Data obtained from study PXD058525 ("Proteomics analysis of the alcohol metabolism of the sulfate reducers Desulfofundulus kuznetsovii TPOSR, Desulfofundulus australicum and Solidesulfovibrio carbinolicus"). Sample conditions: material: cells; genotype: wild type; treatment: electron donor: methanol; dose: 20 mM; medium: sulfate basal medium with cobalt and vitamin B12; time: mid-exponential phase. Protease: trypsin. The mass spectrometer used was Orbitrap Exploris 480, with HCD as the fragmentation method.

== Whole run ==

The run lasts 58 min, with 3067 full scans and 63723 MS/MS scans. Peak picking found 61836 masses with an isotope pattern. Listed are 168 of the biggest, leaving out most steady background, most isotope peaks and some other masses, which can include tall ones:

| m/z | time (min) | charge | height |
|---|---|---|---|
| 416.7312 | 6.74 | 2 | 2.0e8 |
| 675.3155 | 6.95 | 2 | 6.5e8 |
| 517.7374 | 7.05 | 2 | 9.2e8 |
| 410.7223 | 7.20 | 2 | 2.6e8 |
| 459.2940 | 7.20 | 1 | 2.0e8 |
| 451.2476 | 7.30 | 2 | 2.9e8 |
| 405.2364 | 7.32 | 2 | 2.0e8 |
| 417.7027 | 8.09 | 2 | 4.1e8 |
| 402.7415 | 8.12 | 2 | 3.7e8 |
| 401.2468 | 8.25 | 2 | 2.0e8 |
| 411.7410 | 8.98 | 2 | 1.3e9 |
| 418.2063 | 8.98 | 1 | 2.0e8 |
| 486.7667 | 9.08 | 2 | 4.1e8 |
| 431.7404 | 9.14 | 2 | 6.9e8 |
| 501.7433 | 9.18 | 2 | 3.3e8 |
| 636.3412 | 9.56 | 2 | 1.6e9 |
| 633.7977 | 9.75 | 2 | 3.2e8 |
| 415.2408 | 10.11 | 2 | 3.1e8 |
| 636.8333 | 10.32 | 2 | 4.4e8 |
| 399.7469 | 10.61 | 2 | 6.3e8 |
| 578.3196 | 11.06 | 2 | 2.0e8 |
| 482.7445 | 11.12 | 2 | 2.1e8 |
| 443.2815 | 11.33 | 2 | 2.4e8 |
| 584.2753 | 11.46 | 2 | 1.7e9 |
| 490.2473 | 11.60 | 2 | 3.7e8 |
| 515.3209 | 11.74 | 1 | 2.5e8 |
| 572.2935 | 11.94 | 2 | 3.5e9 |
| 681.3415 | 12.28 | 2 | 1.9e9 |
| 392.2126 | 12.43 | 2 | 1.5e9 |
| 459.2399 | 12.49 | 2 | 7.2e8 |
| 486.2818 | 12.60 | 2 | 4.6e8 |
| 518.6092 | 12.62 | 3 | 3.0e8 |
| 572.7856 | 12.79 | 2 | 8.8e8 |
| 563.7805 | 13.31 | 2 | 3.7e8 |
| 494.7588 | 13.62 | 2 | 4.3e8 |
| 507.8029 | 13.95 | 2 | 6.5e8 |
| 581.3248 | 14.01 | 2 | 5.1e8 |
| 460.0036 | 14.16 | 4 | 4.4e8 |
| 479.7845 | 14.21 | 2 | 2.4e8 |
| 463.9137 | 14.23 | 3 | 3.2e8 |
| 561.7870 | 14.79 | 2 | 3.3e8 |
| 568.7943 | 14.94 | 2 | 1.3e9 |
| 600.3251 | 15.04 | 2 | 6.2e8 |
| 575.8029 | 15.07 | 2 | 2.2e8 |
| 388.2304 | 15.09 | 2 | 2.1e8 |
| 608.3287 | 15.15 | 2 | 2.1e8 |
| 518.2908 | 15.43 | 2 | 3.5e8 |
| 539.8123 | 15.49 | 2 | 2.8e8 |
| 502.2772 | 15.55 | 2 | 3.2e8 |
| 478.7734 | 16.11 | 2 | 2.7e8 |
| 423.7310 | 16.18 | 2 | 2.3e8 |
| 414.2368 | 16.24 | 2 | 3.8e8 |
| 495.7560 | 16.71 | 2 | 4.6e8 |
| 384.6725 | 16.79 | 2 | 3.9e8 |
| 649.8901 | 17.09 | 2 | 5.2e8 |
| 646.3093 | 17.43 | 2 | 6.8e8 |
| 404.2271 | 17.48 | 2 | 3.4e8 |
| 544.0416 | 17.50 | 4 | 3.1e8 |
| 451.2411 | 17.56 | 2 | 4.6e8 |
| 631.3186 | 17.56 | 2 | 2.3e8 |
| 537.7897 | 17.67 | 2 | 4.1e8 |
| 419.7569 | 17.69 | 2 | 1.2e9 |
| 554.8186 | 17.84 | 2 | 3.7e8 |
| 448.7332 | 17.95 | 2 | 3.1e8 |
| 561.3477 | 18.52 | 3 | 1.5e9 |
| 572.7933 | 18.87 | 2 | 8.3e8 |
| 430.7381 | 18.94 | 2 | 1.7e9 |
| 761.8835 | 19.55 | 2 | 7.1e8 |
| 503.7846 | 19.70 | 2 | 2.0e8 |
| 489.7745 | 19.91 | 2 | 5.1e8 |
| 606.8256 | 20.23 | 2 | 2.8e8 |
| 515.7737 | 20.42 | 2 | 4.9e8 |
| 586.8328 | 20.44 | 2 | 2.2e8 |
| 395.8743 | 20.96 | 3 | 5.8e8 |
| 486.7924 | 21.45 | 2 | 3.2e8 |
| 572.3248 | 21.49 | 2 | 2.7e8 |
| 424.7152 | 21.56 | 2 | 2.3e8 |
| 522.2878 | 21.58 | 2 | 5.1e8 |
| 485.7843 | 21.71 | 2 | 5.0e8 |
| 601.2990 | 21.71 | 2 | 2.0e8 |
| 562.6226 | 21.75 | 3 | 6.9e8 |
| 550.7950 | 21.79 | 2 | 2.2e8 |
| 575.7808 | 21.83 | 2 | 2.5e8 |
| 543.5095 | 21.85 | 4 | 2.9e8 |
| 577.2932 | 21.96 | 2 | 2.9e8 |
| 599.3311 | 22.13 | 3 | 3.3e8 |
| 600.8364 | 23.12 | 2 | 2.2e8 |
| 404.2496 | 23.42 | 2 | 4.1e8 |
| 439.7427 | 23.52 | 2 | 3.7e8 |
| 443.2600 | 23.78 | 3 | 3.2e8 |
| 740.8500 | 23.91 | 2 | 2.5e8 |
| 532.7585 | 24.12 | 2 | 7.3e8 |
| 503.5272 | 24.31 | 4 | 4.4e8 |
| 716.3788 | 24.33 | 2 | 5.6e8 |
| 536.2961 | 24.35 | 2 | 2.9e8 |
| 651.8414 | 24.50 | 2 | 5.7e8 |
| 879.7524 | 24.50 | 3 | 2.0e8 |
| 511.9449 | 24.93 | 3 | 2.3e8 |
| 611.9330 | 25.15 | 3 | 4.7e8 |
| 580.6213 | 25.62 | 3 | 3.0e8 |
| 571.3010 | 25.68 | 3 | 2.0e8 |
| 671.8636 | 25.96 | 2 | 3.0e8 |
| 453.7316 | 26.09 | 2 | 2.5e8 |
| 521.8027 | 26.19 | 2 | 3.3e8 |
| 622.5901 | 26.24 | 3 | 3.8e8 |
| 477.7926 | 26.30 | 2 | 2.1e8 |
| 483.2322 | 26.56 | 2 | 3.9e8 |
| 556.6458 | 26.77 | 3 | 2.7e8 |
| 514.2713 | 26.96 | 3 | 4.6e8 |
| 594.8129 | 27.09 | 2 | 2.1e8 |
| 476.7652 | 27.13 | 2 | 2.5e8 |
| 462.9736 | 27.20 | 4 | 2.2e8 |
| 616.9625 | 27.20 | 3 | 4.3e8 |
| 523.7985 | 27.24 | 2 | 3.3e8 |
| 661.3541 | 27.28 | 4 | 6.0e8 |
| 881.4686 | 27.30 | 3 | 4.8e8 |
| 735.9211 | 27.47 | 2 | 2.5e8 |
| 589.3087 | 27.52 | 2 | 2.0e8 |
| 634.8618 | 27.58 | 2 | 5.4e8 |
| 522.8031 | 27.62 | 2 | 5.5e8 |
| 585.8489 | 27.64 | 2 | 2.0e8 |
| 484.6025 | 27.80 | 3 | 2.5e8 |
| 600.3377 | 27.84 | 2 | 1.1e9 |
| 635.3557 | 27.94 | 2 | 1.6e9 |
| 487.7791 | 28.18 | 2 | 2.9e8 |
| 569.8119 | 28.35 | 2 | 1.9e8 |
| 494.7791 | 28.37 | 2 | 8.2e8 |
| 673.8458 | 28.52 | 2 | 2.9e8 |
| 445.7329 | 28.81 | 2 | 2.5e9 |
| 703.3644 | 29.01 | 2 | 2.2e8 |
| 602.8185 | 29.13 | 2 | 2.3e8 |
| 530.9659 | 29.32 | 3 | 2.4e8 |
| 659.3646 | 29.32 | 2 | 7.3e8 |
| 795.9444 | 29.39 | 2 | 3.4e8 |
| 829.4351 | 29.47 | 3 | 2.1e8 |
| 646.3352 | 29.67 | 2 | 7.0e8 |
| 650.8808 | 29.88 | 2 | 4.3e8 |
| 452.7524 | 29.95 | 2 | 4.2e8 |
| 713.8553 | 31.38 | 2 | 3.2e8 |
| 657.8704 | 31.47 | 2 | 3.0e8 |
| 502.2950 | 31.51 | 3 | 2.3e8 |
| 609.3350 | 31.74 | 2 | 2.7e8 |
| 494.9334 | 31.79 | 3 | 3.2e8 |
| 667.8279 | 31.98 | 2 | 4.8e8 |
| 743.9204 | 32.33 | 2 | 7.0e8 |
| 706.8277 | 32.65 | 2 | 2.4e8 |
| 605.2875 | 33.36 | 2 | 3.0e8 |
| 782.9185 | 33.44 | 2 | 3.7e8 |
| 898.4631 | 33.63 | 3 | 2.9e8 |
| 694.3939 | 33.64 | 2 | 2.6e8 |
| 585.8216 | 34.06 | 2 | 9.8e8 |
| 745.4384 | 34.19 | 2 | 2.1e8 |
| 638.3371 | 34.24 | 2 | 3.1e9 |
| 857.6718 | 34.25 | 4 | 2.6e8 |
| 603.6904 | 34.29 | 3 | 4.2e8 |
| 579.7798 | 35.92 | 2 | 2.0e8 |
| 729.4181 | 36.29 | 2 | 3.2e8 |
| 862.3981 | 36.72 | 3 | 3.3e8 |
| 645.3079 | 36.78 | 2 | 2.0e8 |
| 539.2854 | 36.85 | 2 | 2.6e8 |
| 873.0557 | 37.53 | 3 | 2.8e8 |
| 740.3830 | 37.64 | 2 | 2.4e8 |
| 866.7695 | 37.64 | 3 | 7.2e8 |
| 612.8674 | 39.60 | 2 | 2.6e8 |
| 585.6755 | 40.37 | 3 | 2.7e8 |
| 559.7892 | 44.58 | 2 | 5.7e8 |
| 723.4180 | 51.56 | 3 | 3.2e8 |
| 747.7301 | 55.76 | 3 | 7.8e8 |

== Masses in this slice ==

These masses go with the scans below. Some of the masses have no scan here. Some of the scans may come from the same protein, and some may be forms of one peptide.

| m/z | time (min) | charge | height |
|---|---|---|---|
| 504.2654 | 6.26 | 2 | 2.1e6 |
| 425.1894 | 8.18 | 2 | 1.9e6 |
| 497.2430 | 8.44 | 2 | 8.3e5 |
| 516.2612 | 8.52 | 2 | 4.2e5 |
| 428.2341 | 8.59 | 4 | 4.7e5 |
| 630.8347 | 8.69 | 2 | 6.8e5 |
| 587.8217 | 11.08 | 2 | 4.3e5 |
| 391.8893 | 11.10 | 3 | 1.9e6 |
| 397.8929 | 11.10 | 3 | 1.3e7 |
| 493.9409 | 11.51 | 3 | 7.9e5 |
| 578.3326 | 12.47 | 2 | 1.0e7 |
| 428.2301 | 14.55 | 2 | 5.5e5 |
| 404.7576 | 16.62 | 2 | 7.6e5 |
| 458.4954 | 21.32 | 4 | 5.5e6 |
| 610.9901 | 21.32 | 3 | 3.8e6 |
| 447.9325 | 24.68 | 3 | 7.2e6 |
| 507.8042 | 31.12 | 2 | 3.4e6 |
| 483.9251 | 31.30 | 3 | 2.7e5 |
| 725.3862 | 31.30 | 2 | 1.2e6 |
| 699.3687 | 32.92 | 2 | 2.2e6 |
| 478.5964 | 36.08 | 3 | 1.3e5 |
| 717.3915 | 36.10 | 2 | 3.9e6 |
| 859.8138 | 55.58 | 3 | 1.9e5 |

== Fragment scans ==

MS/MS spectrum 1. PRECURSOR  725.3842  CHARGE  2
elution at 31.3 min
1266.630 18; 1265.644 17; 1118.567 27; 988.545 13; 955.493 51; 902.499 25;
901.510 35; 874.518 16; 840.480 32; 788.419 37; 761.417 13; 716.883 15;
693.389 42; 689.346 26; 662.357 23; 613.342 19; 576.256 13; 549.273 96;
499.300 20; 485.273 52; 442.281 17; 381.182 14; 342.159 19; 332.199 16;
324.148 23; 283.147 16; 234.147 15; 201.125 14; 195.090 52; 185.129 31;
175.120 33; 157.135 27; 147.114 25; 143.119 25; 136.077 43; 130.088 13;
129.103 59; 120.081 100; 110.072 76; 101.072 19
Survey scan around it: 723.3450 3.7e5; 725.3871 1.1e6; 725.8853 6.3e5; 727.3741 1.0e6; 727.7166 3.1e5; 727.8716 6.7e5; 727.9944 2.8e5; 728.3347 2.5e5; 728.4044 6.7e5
Likeliest peptide: HGFSFIVIPAM(+15.99)SK
Estimated probability: 99%
Fragment ions:
m/z 120.08: imm(F)
m/z 549.27: y5
m/z 110.07: imm(H)
m/z 129.10: y1-18
m/z 485.27: y5-64
m/z 195.09: b2
m/z 693.39: p-64^2
m/z 788.42: b7
m/z 901.51: b8
m/z 689.35: b6
m/z 147.11: y1
m/z 324.15: b3-18
m/z 662.36: y6
m/z 342.16: b3
m/z 874.52: y8
m/z 234.15: y2
m/z 716.88: p-17^2
m/z 381.18: y3
m/z 761.42: y7
m/z 576.26: b5
m/z 130.09: y1-17

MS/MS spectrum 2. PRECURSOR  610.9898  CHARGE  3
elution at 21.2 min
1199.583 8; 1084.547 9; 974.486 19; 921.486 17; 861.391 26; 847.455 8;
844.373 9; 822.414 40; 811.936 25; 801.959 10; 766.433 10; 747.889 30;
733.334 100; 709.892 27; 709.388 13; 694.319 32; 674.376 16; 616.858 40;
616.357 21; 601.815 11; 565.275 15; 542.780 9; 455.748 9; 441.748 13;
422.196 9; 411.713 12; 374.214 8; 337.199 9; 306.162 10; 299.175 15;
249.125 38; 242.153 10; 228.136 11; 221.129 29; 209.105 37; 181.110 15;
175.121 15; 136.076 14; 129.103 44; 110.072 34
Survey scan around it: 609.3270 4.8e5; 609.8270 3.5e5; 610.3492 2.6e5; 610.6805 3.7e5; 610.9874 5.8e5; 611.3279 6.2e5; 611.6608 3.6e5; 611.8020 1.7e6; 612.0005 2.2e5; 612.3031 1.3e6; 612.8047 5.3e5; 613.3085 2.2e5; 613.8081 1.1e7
Likeliest peptide: HAKPVVDYVKEFNER
Estimated probability: 99%
Fragment ions:
m/z 822.41: y6
m/z 209.11: b2
m/z 110.07: imm(H)
m/z 694.32: y5
m/z 747.89: y12^2
m/z 811.94: y13^2
m/z 921.49: y7
m/z 565.28: y4
m/z 181.11: a2
m/z 175.12: y1
m/z 136.08: imm(Y)
m/z 411.71: y6^2
m/z 1084.55: y8
m/z 542.78: y8^2
m/z 455.75: b8^2
m/z 337.20: b3
m/z 847.46: y14^2
m/z 374.21: b7^2
m/z 1199.58: y9

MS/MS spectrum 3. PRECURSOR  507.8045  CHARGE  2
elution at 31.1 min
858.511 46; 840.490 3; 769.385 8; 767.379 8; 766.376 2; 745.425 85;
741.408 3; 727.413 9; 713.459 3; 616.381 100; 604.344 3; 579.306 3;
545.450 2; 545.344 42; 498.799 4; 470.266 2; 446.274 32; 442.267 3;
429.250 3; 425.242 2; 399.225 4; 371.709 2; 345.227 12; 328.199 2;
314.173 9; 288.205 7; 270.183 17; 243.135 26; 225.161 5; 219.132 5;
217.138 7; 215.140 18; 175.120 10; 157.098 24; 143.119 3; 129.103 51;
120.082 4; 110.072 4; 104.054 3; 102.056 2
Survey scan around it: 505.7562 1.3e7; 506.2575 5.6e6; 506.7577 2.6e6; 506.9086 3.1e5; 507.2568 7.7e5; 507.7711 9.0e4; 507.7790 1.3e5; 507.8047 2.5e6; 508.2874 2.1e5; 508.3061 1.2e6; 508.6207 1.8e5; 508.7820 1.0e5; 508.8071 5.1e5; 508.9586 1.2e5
Likeliest peptide: GVLEAVTGLR
Estimated probability: 99%
Fragment ions:
m/z 616.38: y6
m/z 745.43: y7
m/z 129.10: a2
m/z 858.51: y8
m/z 545.34: y5
m/z 446.27: y4
m/z 243.14: internal LE
m/z 157.10: b2
m/z 215.14: internal LE-28
m/z 270.18: b3
m/z 345.23: y3
m/z 175.12: y1
m/z 727.41: y7-18
m/z 314.17: internal LEA
m/z 288.21: y2
m/z 498.80: p-18^2
m/z 399.23: b4
m/z 429.25: y4-17
m/z 442.27: a5
m/z 840.49: b9
m/z 328.20: y3-17
m/z 102.06: imm(E)
m/z 470.27: b5

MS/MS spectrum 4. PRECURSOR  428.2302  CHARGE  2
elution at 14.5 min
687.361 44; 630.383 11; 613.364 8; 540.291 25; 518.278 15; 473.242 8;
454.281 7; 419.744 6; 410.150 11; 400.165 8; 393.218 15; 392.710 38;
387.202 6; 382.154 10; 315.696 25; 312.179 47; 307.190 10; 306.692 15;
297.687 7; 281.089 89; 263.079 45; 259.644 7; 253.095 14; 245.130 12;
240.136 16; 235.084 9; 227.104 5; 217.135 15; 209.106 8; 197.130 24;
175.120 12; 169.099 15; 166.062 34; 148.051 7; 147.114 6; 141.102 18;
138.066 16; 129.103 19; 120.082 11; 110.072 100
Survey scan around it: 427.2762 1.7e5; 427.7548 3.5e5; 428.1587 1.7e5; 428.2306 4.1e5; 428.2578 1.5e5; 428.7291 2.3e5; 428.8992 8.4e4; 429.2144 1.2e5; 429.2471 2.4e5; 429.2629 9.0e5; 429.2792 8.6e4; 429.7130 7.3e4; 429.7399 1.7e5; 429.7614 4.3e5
Likeliest peptide: APFLDHR
Estimated probability: 80%
Alternative assignments: another sequence or form 20%
Fragment ions:
m/z 110.07: imm(H)
m/z 312.18: y2
m/z 687.36: y5
m/z 392.71: y6^2
m/z 540.29: y4
m/z 141.10: a2
m/z 169.10: b2
m/z 175.12: y1
m/z 120.08: imm(F)
m/z 473.24: internal PFLD

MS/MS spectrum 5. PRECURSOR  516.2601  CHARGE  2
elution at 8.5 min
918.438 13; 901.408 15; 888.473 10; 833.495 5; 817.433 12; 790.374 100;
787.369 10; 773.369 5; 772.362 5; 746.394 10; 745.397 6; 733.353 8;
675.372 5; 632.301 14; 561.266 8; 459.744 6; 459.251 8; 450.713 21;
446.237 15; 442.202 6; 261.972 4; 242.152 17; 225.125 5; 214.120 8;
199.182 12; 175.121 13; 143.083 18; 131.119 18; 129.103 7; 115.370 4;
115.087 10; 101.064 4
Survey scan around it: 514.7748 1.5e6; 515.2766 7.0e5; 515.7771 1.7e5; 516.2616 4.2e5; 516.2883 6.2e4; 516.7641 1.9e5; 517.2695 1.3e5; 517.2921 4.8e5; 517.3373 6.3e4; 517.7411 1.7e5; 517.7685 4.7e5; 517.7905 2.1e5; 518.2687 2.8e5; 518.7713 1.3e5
Likeliest peptide: IQGTADEAAR
Estimated probability: 99%
Fragment ions:
m/z 790.37: y8
m/z 450.71: y9-18^2
m/z 143.08: internal AA
m/z 242.15: b2
m/z 901.41: y9-17
m/z 446.24: y4
m/z 632.30: y6
m/z 175.12: y1
m/z 918.44: y9
m/z 115.09: internal AA-28
m/z 561.27: y5
m/z 733.35: y7
m/z 225.13: b2-17
m/z 772.36: y8-18

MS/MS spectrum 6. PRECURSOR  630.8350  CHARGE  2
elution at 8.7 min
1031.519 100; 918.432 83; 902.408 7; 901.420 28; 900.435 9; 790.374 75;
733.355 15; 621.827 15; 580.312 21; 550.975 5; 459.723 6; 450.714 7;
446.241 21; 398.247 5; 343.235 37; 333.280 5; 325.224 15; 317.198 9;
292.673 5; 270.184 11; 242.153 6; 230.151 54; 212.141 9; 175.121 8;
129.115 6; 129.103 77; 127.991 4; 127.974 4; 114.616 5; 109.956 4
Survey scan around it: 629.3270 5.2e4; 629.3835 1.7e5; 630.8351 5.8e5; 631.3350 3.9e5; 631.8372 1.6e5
Against scan 5, the neutral mass is about 229.15 Da heavier. Recurring here: that scan's y1, y4, y7, y8 and y9.
Likeliest peptide: TKIQGTADEAAR
Estimated probability: 99%
Fragment ions:
m/z 1031.52: y10
m/z 918.43: y9
m/z 790.37: y8
m/z 230.15: b2
m/z 343.24: b3
m/z 901.42: y9-17
m/z 446.24: y4
m/z 580.31: y11^2
m/z 733.36: y7
m/z 325.22: b3-18
m/z 621.83: p-18^2
m/z 212.14: b2-18
m/z 900.44: y9-18
m/z 317.20: y3
m/z 175.12: y1
m/z 450.71: y9-18^2
m/z 129.12: imm(R)
m/z 242.15: internal IQ
m/z 459.72: y9^2

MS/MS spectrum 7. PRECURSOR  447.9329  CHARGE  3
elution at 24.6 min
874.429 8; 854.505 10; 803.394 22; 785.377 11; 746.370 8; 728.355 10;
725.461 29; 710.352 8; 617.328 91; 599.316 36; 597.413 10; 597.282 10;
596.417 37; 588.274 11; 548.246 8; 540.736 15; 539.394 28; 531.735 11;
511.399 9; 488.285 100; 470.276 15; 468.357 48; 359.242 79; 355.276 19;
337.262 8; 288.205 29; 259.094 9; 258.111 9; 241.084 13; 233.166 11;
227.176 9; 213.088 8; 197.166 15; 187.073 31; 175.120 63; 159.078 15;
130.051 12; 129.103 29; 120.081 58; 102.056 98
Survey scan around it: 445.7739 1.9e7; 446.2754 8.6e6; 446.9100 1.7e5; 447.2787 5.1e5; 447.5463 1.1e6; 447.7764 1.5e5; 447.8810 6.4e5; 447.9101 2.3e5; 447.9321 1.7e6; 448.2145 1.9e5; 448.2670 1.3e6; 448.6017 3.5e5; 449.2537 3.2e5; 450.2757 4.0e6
Likeliest peptide: KLLLAGEEEALR
Estimated probability: 99%
Fragment ions:
m/z 488.29: y4
m/z 102.06: imm(E)
m/z 617.33: y5
m/z 359.24: y3
m/z 175.12: y1
m/z 468.36: b4
m/z 596.42: b6
m/z 599.32: y5-18
m/z 187.07: internal GE
m/z 725.46: b7
m/z 288.21: y2
m/z 539.39: b5
m/z 803.39: y7
m/z 355.28: b3
m/z 159.08: internal GE-28
m/z 470.28: y4-18
m/z 241.08: internal EE-18
m/z 785.38: y7-18
m/z 728.36: y6-18
m/z 854.51: b8
m/z 258.11: internal AGE
m/z 227.18: internal LL
m/z 511.40: a5
m/z 259.09: internal EE
m/z 746.37: y6
m/z 337.26: b3-18
m/z 874.43: y8

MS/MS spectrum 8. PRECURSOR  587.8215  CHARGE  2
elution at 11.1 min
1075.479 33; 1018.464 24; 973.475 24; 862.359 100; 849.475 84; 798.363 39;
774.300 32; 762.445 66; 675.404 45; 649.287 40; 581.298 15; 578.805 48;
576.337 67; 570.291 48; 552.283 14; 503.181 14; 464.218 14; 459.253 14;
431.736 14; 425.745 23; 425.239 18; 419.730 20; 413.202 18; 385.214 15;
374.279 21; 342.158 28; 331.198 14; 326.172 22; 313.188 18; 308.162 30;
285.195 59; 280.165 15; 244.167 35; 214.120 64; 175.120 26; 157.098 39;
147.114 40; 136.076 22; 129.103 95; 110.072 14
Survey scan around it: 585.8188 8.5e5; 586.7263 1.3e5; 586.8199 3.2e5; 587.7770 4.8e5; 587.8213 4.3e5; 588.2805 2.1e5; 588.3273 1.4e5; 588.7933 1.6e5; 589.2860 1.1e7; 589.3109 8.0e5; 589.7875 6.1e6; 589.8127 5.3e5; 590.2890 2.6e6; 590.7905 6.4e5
Likeliest peptide: (-17.03)-QTISSVSDVKK
Estimated probability: 99%
Fragment ions:
m/z 129.10: y1-18
m/z 849.48: y8
m/z 576.34: y5
m/z 762.45: y7
m/z 675.40: y6
m/z 147.11: y1
m/z 308.16: b3-18
m/z 326.17: b3
m/z 374.28: y3
m/z 413.20: b4
m/z 425.24: y8^2
m/z 581.30: b6-18

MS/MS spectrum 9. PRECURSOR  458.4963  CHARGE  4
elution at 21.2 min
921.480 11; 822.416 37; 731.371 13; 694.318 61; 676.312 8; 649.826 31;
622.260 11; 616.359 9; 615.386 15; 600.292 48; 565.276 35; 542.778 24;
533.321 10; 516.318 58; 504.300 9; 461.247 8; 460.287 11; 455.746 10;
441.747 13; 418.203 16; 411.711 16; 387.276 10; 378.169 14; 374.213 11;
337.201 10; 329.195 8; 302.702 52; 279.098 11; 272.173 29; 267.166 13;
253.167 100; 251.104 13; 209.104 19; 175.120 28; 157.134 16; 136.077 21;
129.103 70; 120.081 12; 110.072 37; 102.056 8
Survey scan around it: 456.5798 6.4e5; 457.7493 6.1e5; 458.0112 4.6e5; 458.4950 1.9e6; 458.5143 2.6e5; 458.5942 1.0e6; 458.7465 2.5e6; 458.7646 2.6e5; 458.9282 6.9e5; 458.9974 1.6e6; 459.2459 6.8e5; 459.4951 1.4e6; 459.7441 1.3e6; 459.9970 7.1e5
Same neutral mass as scan 2, in a different charge state and at about the same time. Recurring here: scan 2's b8^2, y1, y4, y5, y6, y6^2, y7 and y8^2.
Likeliest peptide: HAKPVVDYVKEFNER
Estimated probability: 99%
Fragment ions:
m/z 694.32: y5
m/z 600.29: y9^2
m/z 110.07: imm(H)
m/z 822.42: y6
m/z 565.28: y4
m/z 649.83: y10^2
m/z 175.12: y1
m/z 542.78: y8^2
m/z 136.08: imm(Y)
m/z 209.10: b2
m/z 418.20: y3
m/z 411.71: y6^2
m/z 378.17: internal VDY
m/z 251.10: internal DY-28
m/z 267.17: b5^2
m/z 120.08: imm(F)
m/z 374.21: b7^2
m/z 279.10: internal DY
m/z 921.48: y7
m/z 455.75: b8^2
m/z 337.20: b3
m/z 533.32: b5
m/z 461.25: y7^2
m/z 676.31: y5-18
m/z 102.06: imm(E)

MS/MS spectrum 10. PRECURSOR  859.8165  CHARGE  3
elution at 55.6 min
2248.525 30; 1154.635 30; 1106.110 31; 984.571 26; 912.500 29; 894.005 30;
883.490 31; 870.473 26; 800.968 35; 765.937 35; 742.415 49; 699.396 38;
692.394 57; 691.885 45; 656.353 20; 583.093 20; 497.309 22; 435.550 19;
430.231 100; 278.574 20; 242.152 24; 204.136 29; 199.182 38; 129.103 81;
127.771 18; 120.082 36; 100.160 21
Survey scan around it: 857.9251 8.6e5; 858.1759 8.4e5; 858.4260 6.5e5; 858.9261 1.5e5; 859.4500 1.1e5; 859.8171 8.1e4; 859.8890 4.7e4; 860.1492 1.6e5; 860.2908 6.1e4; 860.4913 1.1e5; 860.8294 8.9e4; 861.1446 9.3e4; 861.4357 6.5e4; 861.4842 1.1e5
Likeliest peptide: VINGITGEVLEEGALVLQAQLPEGK
Estimated probability: 90%
Fragment ions:
m/z 430.23: y4
m/z 129.10: y1-18
m/z 742.42: y7
m/z 883.49: b9
m/z 204.14: y2
m/z 870.47: y8
m/z 242.15: internal GAL
m/z 497.31: b5

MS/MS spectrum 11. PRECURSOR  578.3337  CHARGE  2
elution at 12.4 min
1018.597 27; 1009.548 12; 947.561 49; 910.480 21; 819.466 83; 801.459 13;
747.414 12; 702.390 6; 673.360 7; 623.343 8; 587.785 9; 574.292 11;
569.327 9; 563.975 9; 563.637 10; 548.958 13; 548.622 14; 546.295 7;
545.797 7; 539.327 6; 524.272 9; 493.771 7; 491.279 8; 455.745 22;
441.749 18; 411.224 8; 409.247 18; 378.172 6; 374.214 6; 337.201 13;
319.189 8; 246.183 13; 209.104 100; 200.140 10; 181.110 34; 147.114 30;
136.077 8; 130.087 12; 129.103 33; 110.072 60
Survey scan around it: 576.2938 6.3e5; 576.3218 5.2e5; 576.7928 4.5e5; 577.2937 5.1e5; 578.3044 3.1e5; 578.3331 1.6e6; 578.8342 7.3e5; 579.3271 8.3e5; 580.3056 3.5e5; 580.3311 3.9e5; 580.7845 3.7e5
Against scan 2, this peptide measures about 675.29 Da lighter. The peaks in common include that scan's b2, b3, b7^2 and b8^2. Shifted by that mass: that scan's y6 to 147.11 (y1 here), y8 to 409.25 (y3 here).
Likeliest peptide: HAKPVVDYVK
Estimated probability: 99%
Fragment ions:
m/z 209.10: b2
m/z 819.47: y7
m/z 110.07: imm(H)
m/z 947.56: y8
m/z 181.11: a2
m/z 129.10: y1-18
m/z 147.11: y1
m/z 1018.60: y9
m/z 455.75: b8^2
m/z 910.48: b8
m/z 409.25: y3
m/z 246.18: y2
m/z 337.20: b3
m/z 801.46: y7-18
m/z 747.41: b7
m/z 1009.55: b9
m/z 130.09: y1-17
m/z 574.29: internal PVVDY
m/z 200.14: internal AK
m/z 524.27: y4
m/z 569.33: p-18^2
m/z 623.34: y5
m/z 411.22: internal PVVD
m/z 136.08: imm(Y)
m/z 319.19: b3-18
m/z 673.36: internal PVVDYV
m/z 374.21: b7^2

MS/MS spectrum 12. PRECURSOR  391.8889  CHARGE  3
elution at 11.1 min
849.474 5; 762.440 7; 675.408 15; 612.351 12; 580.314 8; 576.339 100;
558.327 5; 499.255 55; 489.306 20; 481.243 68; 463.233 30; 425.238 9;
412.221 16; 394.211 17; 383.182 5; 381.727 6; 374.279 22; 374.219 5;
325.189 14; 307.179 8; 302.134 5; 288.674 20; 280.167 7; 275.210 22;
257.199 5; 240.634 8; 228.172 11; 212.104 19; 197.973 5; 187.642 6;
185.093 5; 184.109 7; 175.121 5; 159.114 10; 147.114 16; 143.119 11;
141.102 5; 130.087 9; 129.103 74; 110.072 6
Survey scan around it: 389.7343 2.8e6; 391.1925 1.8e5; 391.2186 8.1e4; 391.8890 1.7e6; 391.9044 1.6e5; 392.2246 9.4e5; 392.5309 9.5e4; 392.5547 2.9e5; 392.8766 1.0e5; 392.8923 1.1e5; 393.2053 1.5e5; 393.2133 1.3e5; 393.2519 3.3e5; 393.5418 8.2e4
Compared with scan 8, this peptide measures about 0.98 Da lighter. Recurring here: that scan's y1, y3, y5, y6, y7, y8 and y8^2. Shifted by that mass: that scan's b3 to 325.19, b4 to 412.22.
Likeliest peptide: QT(-18.01)ISSVSDVKK
Estimated probability: 85%
Alternative assignments: another sequence or form 15%
Fragment ions:
m/z 576.34: y5
m/z 129.10: y1-18
m/z 481.24: b5-18
m/z 499.26: b5
m/z 374.28: y3
m/z 275.21: y2
m/z 489.31: y4
m/z 288.67: y5^2
m/z 212.10: b2
m/z 394.21: b4-18
m/z 147.11: y1
m/z 412.22: b4
m/z 675.41: y6
m/z 325.19: b3
m/z 228.17: internal VK
m/z 425.24: y8^2
m/z 130.09: y1-17
m/z 307.18: b3-18
m/z 580.31: b6-18
m/z 762.44: y7
m/z 184.11: a2
m/z 381.73: y7^2
m/z 187.64: y3^2
m/z 257.20: y2-18
m/z 849.47: y8
m/z 558.33: y5-18
m/z 302.13: internal VSD

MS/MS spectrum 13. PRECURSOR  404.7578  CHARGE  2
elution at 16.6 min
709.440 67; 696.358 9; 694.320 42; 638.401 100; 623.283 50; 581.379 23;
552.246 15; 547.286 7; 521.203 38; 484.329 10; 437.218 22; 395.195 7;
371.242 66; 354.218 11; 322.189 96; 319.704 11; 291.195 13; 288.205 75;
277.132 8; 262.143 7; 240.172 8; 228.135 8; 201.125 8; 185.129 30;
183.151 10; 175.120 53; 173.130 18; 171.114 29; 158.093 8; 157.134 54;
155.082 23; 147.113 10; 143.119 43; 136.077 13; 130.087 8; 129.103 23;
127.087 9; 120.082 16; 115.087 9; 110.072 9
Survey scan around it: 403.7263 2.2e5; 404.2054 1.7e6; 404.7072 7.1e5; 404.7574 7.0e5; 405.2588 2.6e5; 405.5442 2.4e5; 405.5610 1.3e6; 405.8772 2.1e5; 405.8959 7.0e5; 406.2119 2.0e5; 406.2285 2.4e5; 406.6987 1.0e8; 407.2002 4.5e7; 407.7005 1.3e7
Likeliest peptide: VAGPIPVR
Estimated probability: 99%
Fragment ions:
m/z 638.40: y6
m/z 709.44: y7
m/z 371.24: y3
m/z 175.12: y1
m/z 143.12: a2
m/z 171.11: b2
m/z 155.08: internal GP
m/z 581.38: y5
m/z 291.20: y5^2
m/z 354.22: y3-17
m/z 319.70: y6^2
m/z 484.33: y4
m/z 127.09: internal GP-28
m/z 228.14: b3
m/z 158.09: y1-17

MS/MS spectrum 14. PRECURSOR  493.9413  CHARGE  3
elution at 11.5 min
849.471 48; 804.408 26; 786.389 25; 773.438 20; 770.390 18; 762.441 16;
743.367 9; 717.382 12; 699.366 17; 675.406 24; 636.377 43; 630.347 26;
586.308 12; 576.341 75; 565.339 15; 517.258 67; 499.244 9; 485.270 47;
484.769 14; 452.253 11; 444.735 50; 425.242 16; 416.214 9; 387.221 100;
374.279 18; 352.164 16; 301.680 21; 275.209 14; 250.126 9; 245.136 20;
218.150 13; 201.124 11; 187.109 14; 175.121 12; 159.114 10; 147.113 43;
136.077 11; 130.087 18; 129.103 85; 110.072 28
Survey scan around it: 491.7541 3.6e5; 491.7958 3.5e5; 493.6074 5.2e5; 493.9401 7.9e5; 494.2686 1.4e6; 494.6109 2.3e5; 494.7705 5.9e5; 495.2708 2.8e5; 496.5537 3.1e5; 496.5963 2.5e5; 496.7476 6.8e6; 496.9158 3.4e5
Likeliest peptide: MRQTISSVSDVKK as its M+1 isotope
Estimated probability: 99%
Fragment ions:
m/z 129.10: y1-18
m/z 576.34: y5
m/z 517.26: b4
m/z 849.47: y8
m/z 147.11: y1
m/z 630.35: b5
m/z 804.41: b7
m/z 786.39: b7-18
m/z 675.41: y6
m/z 130.09: y1-17
m/z 374.28: y3
m/z 699.37: b6-18
m/z 425.24: y8^2
m/z 762.44: y7
m/z 275.21: y2
m/z 187.11: internal SV
m/z 717.38: b6
m/z 201.12: internal IS
m/z 159.11: internal SV-28
m/z 499.24: b4-18
m/z 416.21: b3
m/z 250.13: b4-18^2

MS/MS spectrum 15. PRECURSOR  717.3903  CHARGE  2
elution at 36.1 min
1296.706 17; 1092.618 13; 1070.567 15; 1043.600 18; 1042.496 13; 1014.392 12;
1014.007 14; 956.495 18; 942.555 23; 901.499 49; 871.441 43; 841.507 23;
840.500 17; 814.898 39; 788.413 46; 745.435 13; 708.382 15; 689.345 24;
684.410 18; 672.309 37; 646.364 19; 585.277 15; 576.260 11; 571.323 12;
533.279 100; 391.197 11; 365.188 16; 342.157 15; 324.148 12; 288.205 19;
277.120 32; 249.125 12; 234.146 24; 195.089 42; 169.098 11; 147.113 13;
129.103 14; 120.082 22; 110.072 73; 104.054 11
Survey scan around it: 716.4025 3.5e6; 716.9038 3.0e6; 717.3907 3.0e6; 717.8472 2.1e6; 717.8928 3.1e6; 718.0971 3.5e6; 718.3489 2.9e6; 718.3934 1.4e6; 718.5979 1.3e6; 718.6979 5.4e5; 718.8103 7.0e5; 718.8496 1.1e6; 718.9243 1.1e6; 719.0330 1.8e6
Compared with scan 1, the neutral mass is about 15.99 Da lighter. The peaks in common include that scan's b2, b3, b5, b6, b7, b8, y1 and y2. Moved by the same mass: scan 1's y3 to 365.19, y5 to 533.28, y6 to 646.36, y7 to 745.44.
Likeliest peptide: HGFSFIVIPAMSK
Estimated probability: 99%
Fragment ions:
m/z 533.28: y5
m/z 110.07: imm(H)
m/z 901.50: b8
m/z 788.41: b7
m/z 195.09: b2
m/z 689.35: b6
m/z 234.15: y2
m/z 120.08: imm(F)
m/z 646.36: y6
m/z 1296.71: y12
m/z 840.50: y8-18
m/z 365.19: y3
m/z 342.16: b3
m/z 708.38: p-18^2
m/z 129.10: y1-18
m/z 1092.62: y10
m/z 147.11: y1
m/z 745.44: y7
m/z 324.15: b3-18
m/z 576.26: b5
m/z 169.10: internal PA
m/z 104.05: imm(M)

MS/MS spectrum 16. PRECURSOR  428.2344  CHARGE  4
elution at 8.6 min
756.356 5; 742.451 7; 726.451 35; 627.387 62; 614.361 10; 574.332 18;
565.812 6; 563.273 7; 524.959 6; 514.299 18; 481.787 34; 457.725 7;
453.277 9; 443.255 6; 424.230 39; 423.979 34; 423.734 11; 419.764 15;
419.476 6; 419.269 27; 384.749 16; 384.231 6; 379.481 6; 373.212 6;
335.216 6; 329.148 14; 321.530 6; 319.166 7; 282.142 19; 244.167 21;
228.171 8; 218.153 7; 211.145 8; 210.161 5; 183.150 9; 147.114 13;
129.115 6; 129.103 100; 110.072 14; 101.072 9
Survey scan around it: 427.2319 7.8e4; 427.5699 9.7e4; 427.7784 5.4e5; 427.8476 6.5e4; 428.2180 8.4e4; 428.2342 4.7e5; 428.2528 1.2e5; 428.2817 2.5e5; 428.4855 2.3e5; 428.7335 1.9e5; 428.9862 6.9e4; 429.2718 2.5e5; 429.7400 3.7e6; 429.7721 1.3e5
Likeliest peptide: HRGPDGQGHVALRPGR
Estimated probability: 90%
Fragment ions:
m/z 424.23: p-17^4 iso1
m/z 423.98: p-17^4
m/z 481.79: y9^2
m/z 282.14: b5^2
m/z 574.33: y11^2
m/z 384.75: y7^2
m/z 110.07: imm(H)
m/z 423.73: p-18^4
m/z 453.28: y8^2
m/z 101.07: imm(Q)
m/z 563.27: b5
m/z 321.53: y9^3
m/z 524.96: y15^3
m/z 565.81: y11-17^2
m/z 129.12: imm(R)
m/z 335.22: y6^2

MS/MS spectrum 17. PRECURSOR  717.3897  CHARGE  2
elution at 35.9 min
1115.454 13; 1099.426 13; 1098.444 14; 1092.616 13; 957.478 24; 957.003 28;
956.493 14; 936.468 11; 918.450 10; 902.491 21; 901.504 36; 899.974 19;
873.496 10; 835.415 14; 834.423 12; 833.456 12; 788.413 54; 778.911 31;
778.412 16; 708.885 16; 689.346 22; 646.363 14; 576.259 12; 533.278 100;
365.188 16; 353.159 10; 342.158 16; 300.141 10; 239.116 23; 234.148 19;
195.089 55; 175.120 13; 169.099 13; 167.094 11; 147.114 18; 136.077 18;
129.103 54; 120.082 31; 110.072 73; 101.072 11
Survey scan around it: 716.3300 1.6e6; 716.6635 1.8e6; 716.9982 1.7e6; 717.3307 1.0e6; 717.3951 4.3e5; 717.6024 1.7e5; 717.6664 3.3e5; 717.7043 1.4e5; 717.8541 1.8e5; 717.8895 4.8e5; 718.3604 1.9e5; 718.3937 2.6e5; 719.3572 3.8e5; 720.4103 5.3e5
Same precursor as scan 15 and at about the same time. Shared peaks include scan 15's b7, b8, y1, y2, y3, y5, y6 and y10.
Likeliest peptide: HGFSFIVIPAMSK
Estimated probability: 99%
Fragment ions:
m/z 533.28: y5
m/z 110.07: imm(H)
m/z 195.09: b2
m/z 129.10: y1-18
m/z 788.41: b7
m/z 901.50: b8
m/z 120.08: imm(F)
m/z 689.35: b6
m/z 234.15: y2
m/z 147.11: y1
m/z 342.16: b3
m/z 365.19: y3
m/z 646.36: y6
m/z 1092.62: y10
m/z 169.10: internal PA
m/z 576.26: b5
m/z 167.09: a2
m/z 300.14: internal PAM

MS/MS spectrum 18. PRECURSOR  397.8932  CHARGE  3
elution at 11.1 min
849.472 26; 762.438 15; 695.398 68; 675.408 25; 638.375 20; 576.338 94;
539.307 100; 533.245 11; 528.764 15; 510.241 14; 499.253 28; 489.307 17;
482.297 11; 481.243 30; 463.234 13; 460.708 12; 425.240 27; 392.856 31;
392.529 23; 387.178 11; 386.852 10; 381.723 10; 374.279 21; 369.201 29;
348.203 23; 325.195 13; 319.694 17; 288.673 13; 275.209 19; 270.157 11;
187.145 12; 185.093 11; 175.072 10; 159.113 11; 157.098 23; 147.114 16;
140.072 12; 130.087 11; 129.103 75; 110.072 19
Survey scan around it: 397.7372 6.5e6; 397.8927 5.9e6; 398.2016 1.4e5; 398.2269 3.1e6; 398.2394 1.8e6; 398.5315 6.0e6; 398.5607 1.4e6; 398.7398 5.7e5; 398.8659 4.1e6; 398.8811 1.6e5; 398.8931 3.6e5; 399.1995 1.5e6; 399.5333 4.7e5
Compared with scan 8, this peptide measures about 17.03 Da heavier. Shared peaks include scan 8's y1, y3, y5, y6, y7, y8 and y8^2.
Likeliest peptide: QTISSVSDVKK
Estimated probability: 99%
Fragment ions:
m/z 576.34: y5
m/z 129.10: y1-18
m/z 499.25: b5-18
m/z 425.24: y8^2
m/z 849.47: y8
m/z 675.41: y6
m/z 374.28: y3
m/z 275.21: y2
m/z 489.31: y4
m/z 147.11: y1
m/z 762.44: y7
m/z 288.67: y5^2
m/z 130.09: y1-17
m/z 381.72: y7^2
Probable co-eluting peptide: VGVGLGHR/2 at m/z 397.74, with b2 157.10, y3 369.20, y5 539.31, y6 638.38, y7 695.40

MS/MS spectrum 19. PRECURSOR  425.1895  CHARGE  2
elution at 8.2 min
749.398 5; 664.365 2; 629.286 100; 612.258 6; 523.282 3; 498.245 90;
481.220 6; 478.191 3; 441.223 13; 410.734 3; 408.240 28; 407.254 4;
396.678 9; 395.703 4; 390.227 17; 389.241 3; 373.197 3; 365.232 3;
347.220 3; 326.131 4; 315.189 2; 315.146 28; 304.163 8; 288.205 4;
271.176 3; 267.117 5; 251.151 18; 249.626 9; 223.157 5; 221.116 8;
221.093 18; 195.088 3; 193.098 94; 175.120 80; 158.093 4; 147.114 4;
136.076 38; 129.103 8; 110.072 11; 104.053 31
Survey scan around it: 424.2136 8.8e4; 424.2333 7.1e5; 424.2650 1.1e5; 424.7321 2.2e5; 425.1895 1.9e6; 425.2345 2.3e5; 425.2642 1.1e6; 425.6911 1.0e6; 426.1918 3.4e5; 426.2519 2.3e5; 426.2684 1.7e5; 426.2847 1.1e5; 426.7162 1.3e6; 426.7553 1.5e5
Likeliest peptide: GYMGHER
Estimated probability: 99%
Fragment ions:
m/z 629.29: y5
m/z 193.10: a2
m/z 498.25: y4
m/z 175.12: y1
m/z 136.08: imm(Y)
m/z 104.05: imm(M)
m/z 315.15: y5^2
m/z 221.09: b2
m/z 441.22: y3
m/z 110.07: imm(H)
m/z 249.63: y4^2
m/z 396.68: y6^2
m/z 304.16: y2
m/z 481.22: y4-17
m/z 612.26: y5-17
m/z 158.09: y1-17
m/z 326.13: internal MGH
m/z 195.09: internal GH

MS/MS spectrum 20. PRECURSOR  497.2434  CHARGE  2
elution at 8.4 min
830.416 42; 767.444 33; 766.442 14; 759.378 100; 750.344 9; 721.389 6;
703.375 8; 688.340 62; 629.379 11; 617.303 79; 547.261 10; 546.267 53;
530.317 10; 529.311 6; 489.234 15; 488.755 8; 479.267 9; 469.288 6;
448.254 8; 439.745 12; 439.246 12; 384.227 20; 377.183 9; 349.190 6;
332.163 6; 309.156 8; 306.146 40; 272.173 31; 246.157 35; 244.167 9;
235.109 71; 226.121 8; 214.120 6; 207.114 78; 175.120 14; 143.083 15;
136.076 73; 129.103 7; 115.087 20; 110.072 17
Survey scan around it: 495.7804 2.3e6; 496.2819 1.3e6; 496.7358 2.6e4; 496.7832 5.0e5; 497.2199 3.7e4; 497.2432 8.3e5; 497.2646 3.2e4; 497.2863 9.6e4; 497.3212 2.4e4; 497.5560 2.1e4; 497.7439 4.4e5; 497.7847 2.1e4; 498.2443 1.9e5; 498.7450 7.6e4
Likeliest peptide: YAAAAGQDAR
Estimated probability: 99%
Fragment ions:
m/z 759.38: y8
m/z 617.30: y6
m/z 207.11: a2
m/z 136.08: imm(Y)
m/z 235.11: b2
m/z 688.34: y7
m/z 546.27: y5
m/z 830.42: y9
m/z 306.15: b3
m/z 246.16: y2
m/z 115.09: internal AA-28
m/z 143.08: internal AA
m/z 175.12: y1
m/z 377.18: b4
m/z 309.16: y6^2
m/z 349.19: a4
m/z 214.12: internal AAA

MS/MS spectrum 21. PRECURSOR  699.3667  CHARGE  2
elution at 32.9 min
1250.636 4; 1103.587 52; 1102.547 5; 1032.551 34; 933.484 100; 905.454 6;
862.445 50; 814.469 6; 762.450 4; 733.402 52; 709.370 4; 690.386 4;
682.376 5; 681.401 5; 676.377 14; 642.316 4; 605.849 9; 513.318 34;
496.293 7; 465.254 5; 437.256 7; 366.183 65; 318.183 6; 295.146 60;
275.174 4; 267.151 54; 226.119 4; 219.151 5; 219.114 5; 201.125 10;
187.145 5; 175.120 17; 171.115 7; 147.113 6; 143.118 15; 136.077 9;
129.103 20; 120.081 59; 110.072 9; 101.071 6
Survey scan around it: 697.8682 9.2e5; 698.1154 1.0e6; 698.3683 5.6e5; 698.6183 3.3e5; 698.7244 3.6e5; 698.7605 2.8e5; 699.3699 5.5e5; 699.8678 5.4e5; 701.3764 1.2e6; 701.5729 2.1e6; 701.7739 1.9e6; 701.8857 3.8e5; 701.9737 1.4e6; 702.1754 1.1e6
Likeliest peptide: FFAVAEGYPQLR
Estimated probability: 99%
Fragment ions:
m/z 933.48: y8
m/z 366.18: b3
m/z 295.15: b2
m/z 120.08: imm(F)
m/z 267.15: a2
m/z 1103.59: y10
m/z 733.40: y6
m/z 862.45: y7
m/z 1032.55: y9
m/z 513.32: y4
m/z 175.12: y1
m/z 143.12: internal AV-28
m/z 676.38: y5
m/z 136.08: imm(Y)
m/z 437.26: a4
m/z 171.12: internal AV
m/z 496.29: y4-17
m/z 101.07: imm(Q)
m/z 318.18: internal FAV
m/z 219.11: internal FA
m/z 465.25: b4
m/z 226.12: internal PQ

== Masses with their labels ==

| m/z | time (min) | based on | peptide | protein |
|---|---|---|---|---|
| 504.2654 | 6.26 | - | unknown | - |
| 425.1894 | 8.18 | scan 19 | GYMGHER | LemA family protein (A0A4P6HQI8) |
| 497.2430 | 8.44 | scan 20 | YAAAAGQDAR | asnB |
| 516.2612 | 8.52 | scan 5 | IQGTADEAAR | LemA family protein (A0A4P6HQI8) |
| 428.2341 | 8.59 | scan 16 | HRGPDGQGHVALRPGR | asnB |
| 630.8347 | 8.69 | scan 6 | TKIQGTADEAAR | LemA family protein (A0A4P6HQI8) |
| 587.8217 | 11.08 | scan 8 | (-17.03)-QTISSVSDVKK | Uncharacterized protein (A0A4P6HS32) |
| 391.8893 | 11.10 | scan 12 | QT(-18.01)ISSVSDVKK | Uncharacterized protein (A0A4P6HS32) |
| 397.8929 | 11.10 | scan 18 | QTISSVSDVKK | Uncharacterized protein (A0A4P6HS32) |
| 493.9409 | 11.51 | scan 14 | MRQTISSVSDVKK as its M+1 isotope | Uncharacterized protein (A0A4P6HS32) |
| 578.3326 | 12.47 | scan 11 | HAKPVVDYVK | Uncharacterized protein (A0A4P6HS32) |
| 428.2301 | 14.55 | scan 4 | APFLDHR (uncertain) | asnB, if the peptide is right |
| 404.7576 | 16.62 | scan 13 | VAGPIPVR | asnB |
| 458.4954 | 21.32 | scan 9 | HAKPVVDYVKEFNER | Uncharacterized protein (A0A4P6HS32) |
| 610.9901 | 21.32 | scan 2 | HAKPVVDYVKEFNER | Uncharacterized protein (A0A4P6HS32) |
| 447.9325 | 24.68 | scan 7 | KLLLAGEEEALR | Uncharacterized protein (A0A4P6HS32) |
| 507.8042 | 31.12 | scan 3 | GVLEAVTGLR | LemA family protein (A0A4P6HQI8) |
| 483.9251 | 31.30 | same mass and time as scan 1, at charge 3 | HGFSFIVIPAM(+15.99)SK | Uncharacterized protein (A0A4P6HS32) |
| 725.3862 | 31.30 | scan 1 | HGFSFIVIPAM(+15.99)SK | Uncharacterized protein (A0A4P6HS32) |
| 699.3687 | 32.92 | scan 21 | FFAVAEGYPQLR | LemA family protein (A0A4P6HQI8) |
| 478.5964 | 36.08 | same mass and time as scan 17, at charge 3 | HGFSFIVIPAMSK | Uncharacterized protein (A0A4P6HS32) |
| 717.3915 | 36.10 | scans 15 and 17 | HGFSFIVIPAMSK | Uncharacterized protein (A0A4P6HS32) |
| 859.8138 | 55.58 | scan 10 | VINGITGEVLEEGALVLQAQLPEGK | Uncharacterized protein (A0A4P6HS32) |

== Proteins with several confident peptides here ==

- Scans 1, 2, 7, 8, 9, 10, 11, 12, 14, 15, 17 and 18: 7 peptides of Uncharacterized protein (C3Y92_13295, A0A4P6HS32, Solidesulfovibrio carbinolicus). These scans cover residues 1-13, 20-31, 92-104, 143-167 and 258-272 of its 333 residues.
- Scans 3, 5, 6, 19 and 21: 5 peptides of LemA family protein (C3Y92_09785, A0A4P6HQI8, Solidesulfovibrio carbinolicus). These scans cover residues 59-87 and 101-112 of its 190 residues.
- Scans 13, 16 and 20: 3 peptides of asparagine synthase (glutamine-hydrolyzing) (asnB, A0A4P6HQH8, Solidesulfovibrio carbinolicus). These scans cover residues 74-89, 474-481 and 517-526 of its 680 residues. Scan 4 may belong here too.